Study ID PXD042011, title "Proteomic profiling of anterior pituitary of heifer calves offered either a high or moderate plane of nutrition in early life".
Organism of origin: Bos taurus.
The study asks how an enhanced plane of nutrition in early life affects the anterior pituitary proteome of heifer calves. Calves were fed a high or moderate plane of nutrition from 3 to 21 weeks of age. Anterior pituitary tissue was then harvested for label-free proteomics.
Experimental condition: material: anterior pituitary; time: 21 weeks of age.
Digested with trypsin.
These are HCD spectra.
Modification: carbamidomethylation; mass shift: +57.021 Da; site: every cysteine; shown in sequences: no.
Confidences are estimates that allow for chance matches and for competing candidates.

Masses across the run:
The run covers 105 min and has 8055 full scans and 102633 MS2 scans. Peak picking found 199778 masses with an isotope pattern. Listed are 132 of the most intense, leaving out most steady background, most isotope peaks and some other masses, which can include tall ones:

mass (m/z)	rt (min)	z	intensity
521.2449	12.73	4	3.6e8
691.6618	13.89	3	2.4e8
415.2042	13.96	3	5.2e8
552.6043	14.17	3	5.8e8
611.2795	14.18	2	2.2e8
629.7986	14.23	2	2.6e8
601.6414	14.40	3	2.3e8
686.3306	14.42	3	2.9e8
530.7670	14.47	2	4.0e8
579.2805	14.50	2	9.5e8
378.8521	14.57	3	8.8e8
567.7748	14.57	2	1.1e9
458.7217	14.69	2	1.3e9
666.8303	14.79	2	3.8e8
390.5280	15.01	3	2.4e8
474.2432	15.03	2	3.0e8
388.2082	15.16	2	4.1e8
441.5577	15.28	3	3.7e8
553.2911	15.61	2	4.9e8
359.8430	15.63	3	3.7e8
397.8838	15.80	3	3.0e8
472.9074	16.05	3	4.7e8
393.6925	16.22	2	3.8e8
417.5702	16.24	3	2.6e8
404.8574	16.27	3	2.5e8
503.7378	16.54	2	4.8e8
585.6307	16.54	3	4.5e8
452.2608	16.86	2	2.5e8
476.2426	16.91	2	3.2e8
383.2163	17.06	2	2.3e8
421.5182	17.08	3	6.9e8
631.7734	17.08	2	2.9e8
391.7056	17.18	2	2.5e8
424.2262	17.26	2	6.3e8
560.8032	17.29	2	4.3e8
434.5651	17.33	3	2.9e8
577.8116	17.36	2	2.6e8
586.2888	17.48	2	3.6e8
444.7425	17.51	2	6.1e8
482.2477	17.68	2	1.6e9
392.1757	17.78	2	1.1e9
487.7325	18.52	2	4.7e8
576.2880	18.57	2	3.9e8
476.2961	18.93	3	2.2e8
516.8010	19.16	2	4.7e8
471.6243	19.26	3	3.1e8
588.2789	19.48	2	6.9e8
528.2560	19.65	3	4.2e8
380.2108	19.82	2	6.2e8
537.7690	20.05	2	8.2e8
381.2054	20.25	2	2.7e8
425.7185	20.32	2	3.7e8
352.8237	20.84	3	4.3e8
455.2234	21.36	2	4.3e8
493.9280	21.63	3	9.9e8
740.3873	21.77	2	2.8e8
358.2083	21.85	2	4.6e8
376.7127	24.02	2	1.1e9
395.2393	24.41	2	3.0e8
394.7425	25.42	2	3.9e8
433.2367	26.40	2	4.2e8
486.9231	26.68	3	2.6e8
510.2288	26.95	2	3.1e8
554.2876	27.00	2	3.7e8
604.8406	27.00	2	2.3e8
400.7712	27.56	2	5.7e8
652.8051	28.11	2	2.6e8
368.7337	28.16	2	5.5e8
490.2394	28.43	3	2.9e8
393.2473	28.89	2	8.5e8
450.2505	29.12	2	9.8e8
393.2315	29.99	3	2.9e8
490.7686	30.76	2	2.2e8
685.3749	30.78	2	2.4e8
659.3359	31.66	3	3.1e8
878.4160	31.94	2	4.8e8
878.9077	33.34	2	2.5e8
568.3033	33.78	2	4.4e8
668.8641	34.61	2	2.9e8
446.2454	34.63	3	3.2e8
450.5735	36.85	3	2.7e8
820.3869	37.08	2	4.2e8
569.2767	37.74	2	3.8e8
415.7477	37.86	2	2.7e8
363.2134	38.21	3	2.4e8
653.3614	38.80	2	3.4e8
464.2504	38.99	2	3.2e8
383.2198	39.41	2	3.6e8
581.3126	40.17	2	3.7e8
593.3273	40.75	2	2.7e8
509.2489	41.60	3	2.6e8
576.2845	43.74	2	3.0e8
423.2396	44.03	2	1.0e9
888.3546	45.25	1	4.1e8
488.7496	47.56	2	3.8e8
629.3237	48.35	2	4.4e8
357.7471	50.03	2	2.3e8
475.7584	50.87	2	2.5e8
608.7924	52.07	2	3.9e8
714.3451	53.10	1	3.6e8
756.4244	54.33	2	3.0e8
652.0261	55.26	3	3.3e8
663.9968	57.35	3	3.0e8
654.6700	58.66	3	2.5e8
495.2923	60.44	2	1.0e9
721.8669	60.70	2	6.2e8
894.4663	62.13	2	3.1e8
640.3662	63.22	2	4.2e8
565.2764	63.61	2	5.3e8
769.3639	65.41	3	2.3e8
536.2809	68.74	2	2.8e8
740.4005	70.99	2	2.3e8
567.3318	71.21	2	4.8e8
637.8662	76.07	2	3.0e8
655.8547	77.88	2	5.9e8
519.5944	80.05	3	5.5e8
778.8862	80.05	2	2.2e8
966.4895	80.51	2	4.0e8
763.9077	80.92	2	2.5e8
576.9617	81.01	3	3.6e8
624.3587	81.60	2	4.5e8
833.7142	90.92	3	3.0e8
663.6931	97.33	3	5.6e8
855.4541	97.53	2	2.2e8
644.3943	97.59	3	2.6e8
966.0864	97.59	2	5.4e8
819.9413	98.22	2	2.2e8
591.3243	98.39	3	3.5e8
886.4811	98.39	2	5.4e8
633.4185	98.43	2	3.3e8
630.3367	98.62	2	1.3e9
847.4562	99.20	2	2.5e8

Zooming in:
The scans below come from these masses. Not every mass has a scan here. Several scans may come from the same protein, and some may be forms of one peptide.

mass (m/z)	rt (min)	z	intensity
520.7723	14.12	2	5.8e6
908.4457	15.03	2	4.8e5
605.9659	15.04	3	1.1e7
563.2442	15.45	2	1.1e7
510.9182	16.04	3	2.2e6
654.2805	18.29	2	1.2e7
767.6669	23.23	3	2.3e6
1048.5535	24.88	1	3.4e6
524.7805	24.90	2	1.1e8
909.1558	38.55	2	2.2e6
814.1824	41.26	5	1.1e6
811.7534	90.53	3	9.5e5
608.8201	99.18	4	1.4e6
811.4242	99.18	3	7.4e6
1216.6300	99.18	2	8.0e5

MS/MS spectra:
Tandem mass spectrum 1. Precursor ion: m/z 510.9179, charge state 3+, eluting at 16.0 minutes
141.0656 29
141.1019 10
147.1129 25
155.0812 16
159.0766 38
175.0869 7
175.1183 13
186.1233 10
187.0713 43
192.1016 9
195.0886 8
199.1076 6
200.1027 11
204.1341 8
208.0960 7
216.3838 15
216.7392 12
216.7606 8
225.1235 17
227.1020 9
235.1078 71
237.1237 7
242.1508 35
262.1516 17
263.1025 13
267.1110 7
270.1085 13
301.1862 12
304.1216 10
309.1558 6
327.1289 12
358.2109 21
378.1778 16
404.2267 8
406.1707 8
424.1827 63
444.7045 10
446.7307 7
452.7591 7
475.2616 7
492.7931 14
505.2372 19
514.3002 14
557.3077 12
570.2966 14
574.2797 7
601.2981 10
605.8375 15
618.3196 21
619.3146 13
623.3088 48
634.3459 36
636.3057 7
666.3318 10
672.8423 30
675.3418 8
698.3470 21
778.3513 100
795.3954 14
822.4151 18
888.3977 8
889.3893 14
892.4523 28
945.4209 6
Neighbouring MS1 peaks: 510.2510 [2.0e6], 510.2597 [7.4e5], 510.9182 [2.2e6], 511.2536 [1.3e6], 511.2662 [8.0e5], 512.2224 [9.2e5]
Best candidate: GEVGSEERLSEGPGK
Match probability: 99%
Fragment matches: 147.1129: y1 | 204.1341: y2 | 301.1862: y3 | 358.2109: y4 | 574.2797: y6 | 623.3088: y12²⁺ | 672.8423: y13²⁺ | 187.0713: b2 | 186.1233: y2-H2O | 159.0766: a2 | 505.2372: precursor-NH3³⁺

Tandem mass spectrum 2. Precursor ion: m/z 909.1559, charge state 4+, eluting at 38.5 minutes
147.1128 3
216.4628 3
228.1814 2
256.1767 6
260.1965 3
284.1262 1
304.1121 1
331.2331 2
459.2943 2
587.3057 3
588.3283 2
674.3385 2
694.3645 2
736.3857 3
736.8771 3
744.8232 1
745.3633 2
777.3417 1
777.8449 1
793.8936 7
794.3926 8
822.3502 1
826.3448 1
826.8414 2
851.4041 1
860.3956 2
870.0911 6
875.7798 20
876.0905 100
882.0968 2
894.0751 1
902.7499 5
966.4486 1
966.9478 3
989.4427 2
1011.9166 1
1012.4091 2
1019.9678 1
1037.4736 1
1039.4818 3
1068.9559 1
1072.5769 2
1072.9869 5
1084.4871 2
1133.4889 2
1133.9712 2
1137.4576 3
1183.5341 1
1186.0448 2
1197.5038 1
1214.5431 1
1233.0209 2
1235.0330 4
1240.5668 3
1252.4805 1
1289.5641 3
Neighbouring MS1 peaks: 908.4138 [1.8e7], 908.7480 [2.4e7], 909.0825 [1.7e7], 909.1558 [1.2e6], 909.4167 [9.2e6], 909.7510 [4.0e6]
Best candidate: SQENWPQELQRHPEGQEAPGESEEDASPEVDK as its M+1 isotope
Match probability: 90%
Fragment matches: 147.1128: y1 | 587.3057: y5 | 674.3385: y6 | 745.3633: y7 | 860.3956: y8 | 989.4427: y9 | 744.8232: y14²⁺ | 1240.5668: b10 | 1037.4736: b17²⁺ | 1072.9869: b18²⁺ | 1214.5431: b21²⁺

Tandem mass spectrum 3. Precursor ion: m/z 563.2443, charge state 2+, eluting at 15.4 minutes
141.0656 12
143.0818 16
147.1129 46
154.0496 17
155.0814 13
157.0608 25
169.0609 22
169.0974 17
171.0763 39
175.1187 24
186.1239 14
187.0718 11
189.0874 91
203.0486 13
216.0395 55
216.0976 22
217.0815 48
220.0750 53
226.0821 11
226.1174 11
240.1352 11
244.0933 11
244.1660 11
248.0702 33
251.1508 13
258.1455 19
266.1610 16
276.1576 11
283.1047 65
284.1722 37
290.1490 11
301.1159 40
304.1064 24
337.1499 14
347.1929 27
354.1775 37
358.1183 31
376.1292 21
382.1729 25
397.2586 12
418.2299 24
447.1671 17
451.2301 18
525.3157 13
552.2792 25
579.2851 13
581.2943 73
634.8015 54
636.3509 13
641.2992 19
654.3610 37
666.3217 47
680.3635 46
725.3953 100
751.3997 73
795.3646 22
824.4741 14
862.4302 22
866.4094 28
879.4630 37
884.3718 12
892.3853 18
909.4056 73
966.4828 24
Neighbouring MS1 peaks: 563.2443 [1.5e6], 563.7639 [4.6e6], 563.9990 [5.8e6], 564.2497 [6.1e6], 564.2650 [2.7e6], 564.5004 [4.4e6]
Best candidate: SENENTRFE
Match probability: 99%
Fragment matches: 451.2301: y3 | 552.2792: y4 | 666.3217: y5 | 795.3646: y6 | 909.4056: y7 | 217.0815: b2 | 892.3853: y7-NH3 | 189.0874: a2

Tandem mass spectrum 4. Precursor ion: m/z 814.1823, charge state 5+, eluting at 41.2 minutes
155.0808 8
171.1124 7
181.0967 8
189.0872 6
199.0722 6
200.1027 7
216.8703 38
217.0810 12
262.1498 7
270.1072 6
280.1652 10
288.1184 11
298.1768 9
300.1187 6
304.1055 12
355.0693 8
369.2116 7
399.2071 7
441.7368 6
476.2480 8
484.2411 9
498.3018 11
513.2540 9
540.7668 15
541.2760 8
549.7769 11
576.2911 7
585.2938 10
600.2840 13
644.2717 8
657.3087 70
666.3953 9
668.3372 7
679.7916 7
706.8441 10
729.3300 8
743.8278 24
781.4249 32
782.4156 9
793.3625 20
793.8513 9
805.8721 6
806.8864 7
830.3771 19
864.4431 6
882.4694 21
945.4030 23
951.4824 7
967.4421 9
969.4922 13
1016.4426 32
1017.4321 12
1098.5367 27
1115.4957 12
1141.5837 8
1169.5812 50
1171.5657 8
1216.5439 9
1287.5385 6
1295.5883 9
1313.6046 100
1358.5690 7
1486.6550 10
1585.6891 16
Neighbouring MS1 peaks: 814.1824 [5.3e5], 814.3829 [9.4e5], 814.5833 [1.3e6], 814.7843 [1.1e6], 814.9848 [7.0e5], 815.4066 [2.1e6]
Best candidate: LLRDPADTSEAPGLSSREDSGEGDAQVPTVADTESGGHSR
Match probability: 99%
Fragment matches: 262.1498: y2 | 399.2071: y3 | 513.2540: y5 | 600.2840: y6 | 729.3300: y7 | 830.3771: y8 | 945.4030: y9 | 1016.4426: y10 | 1115.4957: y11 | 1216.5439: y12 | 1313.6046: y13 | 657.3087: y13²⁺ | 706.8441: y14²⁺ | 498.3018: b4 | 298.1768: b5²⁺ | 666.3953: b6 | 781.4249: b7 | 882.4694: b8 | 441.7368: b8²⁺ | 969.4922: b9 | 1098.5367: b10 | 549.7769: b10²⁺ | 1169.5812: b11 | 585.2938: b11²⁺ | 1295.5883: y13-H2O | 864.4431: b8-H2O | 951.4824: b9-H2O | 476.2480: b9-H2O²⁺ | 540.7668: b10-H2O²⁺ | 576.2911: b11-H2O²⁺ | 1141.5837: a11 | 155.0808: int. PG | 171.1124: int. GL | 189.0872: int. TS | 199.0722: int. DT-H2O | 200.1027: int. AQ | 217.0810: int. DT | 270.1072: int. ADT-H2O | 288.1184: int. ADT | 369.2116: int. PTVA | 484.2411: int. PTVAD

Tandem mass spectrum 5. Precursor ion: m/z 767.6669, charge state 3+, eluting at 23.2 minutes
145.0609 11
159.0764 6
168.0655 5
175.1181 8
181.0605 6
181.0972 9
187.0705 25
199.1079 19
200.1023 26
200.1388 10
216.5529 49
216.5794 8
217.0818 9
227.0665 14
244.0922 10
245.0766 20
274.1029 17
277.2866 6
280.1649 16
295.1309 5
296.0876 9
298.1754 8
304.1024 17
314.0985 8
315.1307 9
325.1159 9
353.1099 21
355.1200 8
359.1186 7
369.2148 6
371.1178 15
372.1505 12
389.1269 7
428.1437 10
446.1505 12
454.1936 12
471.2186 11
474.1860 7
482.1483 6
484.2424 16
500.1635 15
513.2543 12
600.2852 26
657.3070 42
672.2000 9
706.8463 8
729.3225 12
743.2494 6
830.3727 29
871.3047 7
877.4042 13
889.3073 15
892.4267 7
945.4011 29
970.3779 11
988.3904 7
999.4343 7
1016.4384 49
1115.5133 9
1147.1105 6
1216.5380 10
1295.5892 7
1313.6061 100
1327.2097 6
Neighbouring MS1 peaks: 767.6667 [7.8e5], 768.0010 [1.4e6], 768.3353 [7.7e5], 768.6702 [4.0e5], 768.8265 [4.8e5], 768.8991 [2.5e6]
Against scan 4, this peptide measures about 1765.90 Da lighter. The peaks in common include scan 4's y8, y9, y10, y11, y12, y13, y13²⁺ and y14²⁺.
Best candidate: EDSGEGDAQVPTVADTESGGHSR
Match probability: 99%
Fragment matches: 175.1181: y1 | 513.2543: y5 | 600.2852: y6 | 729.3225: y7 | 830.3727: y8 | 945.4011: y9 | 1016.4384: y10 | 1115.5133: y11 | 1216.5380: y12 | 1313.6061: y13 | 657.3070: y13²⁺ | 706.8463: y14²⁺ | 892.4267: y18²⁺ | 245.0766: b2 | 389.1269: b4 | 889.3073: b9 | 988.3904: b10 | 1295.5892: y13-H2O | 227.0665: b2-H2O | 314.0985: b3-H2O | 371.1178: b4-H2O | 500.1635: b5-H2O | 672.2000: b7-H2O | 743.2494: b8-H2O | 871.3047: b9-H2O | 970.3779: b10-H2O | 217.0818: a2 | 145.0609: int. SG | 159.0764: int. GE-CO | 181.0972: int. PT-H2O | 187.0705: int. GE | 199.1079: int. PT | 200.1023: int. AQ | 244.0922: int. GEG | 274.1029: int. SGE | 280.1649: int. VPT-H2O | 298.1754: int. VPT | 315.1307: int. DAQ | 359.1186: int. GEGD | 369.2148: int. PTVA | 372.1505: int. GDAQ | 484.2424: int. PTVAD

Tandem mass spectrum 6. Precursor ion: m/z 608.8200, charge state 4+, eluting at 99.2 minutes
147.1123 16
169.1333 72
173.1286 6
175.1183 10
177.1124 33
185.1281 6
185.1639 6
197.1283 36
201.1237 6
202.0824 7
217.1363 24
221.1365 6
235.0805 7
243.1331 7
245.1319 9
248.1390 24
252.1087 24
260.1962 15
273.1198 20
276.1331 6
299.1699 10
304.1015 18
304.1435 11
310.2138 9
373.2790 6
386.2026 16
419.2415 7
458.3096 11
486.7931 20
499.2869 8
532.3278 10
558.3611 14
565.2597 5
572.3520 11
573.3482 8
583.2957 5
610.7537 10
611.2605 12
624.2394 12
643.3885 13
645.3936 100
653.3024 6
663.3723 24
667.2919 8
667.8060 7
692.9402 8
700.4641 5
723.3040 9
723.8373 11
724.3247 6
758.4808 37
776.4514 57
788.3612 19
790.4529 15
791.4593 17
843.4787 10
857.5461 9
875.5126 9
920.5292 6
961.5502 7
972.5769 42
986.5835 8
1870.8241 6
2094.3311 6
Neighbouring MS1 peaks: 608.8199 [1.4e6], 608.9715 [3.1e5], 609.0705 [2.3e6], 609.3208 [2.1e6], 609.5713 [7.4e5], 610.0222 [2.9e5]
Best candidate: NHNEEVVTHCIIEVLSNALLK
Match probability: 99%
Fragment matches: 147.1123: y1 | 260.1962: y2 | 373.2790: y3 | 558.3611: y5 | 645.3936: y6 | 758.4808: y7 | 857.5461: y8 | 986.5835: y9 | 252.1087: b2 | 624.2394: b5 | 723.3040: b6 | 610.7537: b10²⁺ | 667.2919: b11²⁺ | 723.8373: b12²⁺ | 788.3612: b13²⁺ | 235.0805: b2-NH3 | 273.1198: int. SNA | 299.1699: int. NAL | 386.2026: int. LSNA | 611.2605: b10²⁺ 13C

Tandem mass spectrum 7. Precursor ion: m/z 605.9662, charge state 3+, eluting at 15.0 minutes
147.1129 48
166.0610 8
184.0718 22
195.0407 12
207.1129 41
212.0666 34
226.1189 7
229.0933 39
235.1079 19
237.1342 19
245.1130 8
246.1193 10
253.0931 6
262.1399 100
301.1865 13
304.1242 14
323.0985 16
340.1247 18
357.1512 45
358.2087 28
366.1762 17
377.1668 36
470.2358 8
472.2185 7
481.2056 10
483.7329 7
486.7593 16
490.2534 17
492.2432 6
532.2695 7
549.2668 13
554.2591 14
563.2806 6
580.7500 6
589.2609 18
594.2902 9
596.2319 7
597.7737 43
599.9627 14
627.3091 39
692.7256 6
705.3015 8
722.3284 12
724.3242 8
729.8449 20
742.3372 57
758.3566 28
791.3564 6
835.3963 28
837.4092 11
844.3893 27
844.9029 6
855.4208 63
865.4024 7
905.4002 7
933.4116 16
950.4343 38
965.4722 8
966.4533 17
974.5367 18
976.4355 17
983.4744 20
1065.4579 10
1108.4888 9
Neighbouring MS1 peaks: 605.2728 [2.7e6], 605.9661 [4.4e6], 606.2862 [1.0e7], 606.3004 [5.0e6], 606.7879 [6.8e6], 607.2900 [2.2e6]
Against scan 1, this peptide measures about 285.14 Da heavier. Shared peaks include scan 1's y1, y3 and y4. Moved by the same mass: scan 1's b2 to 472.2185 (b4 here).
Best candidate: ERGEVGSEERLSEGPGK
Match probability: 90%
Fragment matches: 147.1129: y1 | 301.1865: y3 | 358.2087: y4 | 486.7593: y9²⁺ | 472.2185: b4 | 729.8449: b13²⁺ | 758.3566: b14²⁺ | 835.3963: b16²⁺ | 554.2591: b5-NH3 | 599.9627: precursor-H2O³⁺
Apparently also in the isolation window: NNQIDHIDDK (2+), giving 229.0933: b2 | 262.1399: y2 | 357.1512: b3 | 377.1668: y3 | 470.2358: b4 | 490.2534: y4 | 627.3091: y5 | 742.3372: y6 | 855.4208: y7 | 950.4343: b8 | 983.4744: y8 | 1065.4579: b9

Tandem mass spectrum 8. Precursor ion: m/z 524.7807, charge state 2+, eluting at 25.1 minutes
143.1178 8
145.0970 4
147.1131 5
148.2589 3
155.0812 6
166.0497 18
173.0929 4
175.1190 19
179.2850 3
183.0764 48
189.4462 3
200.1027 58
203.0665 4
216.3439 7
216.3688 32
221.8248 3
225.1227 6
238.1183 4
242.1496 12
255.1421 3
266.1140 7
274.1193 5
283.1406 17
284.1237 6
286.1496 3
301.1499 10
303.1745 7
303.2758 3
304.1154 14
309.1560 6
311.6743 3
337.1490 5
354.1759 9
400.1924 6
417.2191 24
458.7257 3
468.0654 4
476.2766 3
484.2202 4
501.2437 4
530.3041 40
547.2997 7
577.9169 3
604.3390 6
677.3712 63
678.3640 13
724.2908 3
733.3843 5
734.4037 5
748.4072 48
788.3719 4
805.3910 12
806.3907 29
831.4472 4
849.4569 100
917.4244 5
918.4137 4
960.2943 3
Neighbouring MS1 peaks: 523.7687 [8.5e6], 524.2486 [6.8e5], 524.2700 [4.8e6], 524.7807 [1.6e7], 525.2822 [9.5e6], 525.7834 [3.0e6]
Best candidate: AQTAFLNQR
Match probability: 99%
Fragment matches: 175.1190: y1 | 303.1745: y2 | 417.2191: y3 | 530.3041: y4 | 677.3712: y5 | 748.4072: y6 | 849.4569: y7 | 200.1027: b2 | 301.1499: b3 | 286.1496: y2-NH3 | 400.1924: y3-NH3 | 831.4472: y7-H2O | 183.0764: b2-NH3 | 283.1406: b3-H2O | 284.1237: b3-NH3 | 354.1759: b4-H2O | 501.2437: b5-H2O | 145.0970: int. TA-CO | 155.0812: int. TA-H2O | 173.0929: int. TA

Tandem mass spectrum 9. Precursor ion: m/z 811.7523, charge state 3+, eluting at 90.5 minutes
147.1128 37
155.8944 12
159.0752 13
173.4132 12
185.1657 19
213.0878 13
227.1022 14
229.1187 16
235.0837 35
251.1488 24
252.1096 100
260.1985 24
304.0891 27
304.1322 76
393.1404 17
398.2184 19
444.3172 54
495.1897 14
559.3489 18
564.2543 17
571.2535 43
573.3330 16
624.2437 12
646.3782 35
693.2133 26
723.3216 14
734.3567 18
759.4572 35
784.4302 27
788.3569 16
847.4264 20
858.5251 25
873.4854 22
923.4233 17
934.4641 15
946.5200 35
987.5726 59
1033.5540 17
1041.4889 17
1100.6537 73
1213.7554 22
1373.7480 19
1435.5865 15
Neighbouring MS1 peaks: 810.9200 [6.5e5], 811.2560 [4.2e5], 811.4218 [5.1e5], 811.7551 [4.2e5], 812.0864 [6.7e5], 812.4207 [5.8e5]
Compared with scan 6, this peptide measures about 0.98 Da heavier. Shared peaks include scan 6's b2, b5, b13²⁺, y1 and y2. Shifted by that mass: that scan's y5 to 559.3489, y6 to 646.3782, y7 to 759.4572, y8 to 858.5251, y9 to 987.5726.
Best candidate: NHNEEVVTHCIIEVLSN(deam)ALLK
Match probability: 99%
Fragment matches: 147.1128: y1 | 260.1985: y2 | 444.3172: y4 | 559.3489: y5 | 646.3782: y6 | 759.4572: y7 | 858.5251: y8 | 987.5726: y9 | 1100.6537: y10 | 1213.7554: y11 | 1373.7480: y12 | 252.1096: b2 | 495.1897: b4 | 624.2437: b5 | 923.4233: b8 | 788.3569: b13²⁺ | 235.0837: b2-NH3 | 229.1187: int. EV

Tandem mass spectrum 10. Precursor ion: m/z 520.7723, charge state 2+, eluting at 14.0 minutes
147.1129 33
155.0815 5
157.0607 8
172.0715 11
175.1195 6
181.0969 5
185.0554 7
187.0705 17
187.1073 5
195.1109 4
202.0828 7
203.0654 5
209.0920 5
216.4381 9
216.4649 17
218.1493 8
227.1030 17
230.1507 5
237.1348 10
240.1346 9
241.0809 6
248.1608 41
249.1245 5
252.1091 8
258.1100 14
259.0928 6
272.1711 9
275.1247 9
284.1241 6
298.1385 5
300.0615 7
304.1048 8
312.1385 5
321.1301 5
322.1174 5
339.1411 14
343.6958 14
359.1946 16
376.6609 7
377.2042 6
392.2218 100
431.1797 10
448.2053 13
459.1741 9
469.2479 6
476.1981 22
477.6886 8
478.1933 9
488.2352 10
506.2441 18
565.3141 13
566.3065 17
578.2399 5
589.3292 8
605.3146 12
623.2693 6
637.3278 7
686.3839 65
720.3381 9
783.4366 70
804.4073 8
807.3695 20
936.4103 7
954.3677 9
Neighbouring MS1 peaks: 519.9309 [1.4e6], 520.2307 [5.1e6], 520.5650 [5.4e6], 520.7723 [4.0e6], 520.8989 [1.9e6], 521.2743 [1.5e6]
Best candidate: AGEPPGSQVAK
Match probability: 99%
Fragment matches: 147.1129: y1 | 218.1493: y2 | 589.3292: y6 | 686.3839: y7 | 343.6958: y7²⁺ | 783.4366: y8 | 392.2218: y8²⁺ | 258.1100: b3 | 284.1241: int. GEP
Apparently also in the isolation window: SNHHFESDVEETK (3+), giving 202.0828: b2 | 248.1608: y2 | 339.1411: b3 | 377.2042: y3 | 476.1981: b4 | 506.2441: y4 | 605.3146: y5 | 623.2693: b5 | 720.3381: y6 | 807.3695: y7 | 936.4103: y8 | 954.3677: b8

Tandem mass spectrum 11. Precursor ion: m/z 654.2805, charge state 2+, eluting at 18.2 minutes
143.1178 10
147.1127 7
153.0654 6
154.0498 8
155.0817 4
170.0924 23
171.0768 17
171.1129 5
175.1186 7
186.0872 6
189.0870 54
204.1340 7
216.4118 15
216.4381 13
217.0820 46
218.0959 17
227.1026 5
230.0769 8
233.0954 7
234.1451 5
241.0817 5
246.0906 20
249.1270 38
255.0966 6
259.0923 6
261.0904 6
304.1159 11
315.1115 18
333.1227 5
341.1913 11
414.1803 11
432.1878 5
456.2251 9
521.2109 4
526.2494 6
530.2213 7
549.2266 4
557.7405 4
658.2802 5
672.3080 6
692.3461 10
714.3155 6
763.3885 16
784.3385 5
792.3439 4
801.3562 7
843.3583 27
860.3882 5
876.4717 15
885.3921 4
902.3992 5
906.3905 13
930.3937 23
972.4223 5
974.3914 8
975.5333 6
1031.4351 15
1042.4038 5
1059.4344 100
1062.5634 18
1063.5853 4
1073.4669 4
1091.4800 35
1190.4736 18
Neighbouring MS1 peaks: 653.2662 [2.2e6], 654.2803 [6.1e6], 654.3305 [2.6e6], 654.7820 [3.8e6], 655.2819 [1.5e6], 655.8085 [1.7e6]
Best candidate: SEGQNREEEMV
Match probability: 99%
Fragment matches: 249.1270: y2 | 906.3905: y7 | 1091.4800: y9 | 217.0820: b2 | 672.3080: b6 | 801.3562: b7 | 930.3937: b8 | 1059.4344: b9 | 530.2213: b9²⁺ | 1190.4736: b10 | 1073.4669: y9-H2O | 1042.4038: b9-NH3 | 521.2109: b9-H2O²⁺ | 189.0870: a2 | 902.3992: a8 | 1031.4351: a9 | 186.0872: int. GQ | 233.0954: int. EM-CO | 241.0817: int. EE-H2O | 259.0923: int. EE | 261.0904: int. EM

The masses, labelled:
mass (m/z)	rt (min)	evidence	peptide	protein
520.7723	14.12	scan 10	AGEPPGSQVAK	CHGB
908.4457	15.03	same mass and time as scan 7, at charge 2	ERGEVGSEERLSEGPGK	CHGB
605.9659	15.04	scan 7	ERGEVGSEERLSEGPGK	CHGB
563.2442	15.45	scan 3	SENENTRFE	CHGB
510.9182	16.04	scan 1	GEVGSEERLSEGPGK	CHGB
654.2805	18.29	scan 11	SEGQNREEEMV	CHGB
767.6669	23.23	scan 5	EDSGEGDAQVPTVADTESGGHSR	CHGB
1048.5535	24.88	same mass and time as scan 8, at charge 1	AQTAFLNQR	CHGB
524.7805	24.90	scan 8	AQTAFLNQR	CHGB
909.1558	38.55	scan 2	SQENWPQELQRHPEGQEAPGESEEDASPEVDK as its M+1 isotope	CHGB
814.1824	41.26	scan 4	LLRDPADTSEAPGLSSREDSGEGDAQVPTVADTESGGHSR	CHGB
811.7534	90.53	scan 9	NHNEEVVTHCIIEVLSN(deam)ALLK	CHGB
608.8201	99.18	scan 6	NHNEEVVTHCIIEVLSNALLK	CHGB
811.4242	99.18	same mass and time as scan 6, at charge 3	NHNEEVVTHCIIEVLSNALLK	CHGB
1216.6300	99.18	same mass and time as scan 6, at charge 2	NHNEEVVTHCIIEVLSNALLK	CHGB

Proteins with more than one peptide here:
- Scans 1, 2, 3, 4, 5, 6, 7, 8, 9, 10 and 11: 10 peptides of Secretogranin-1 (CHGB, P23389). These scans cover residues 27-47, 74-82, 85-124, 127-137, 146-156, 162-187 and 228-259 of its 646 residues.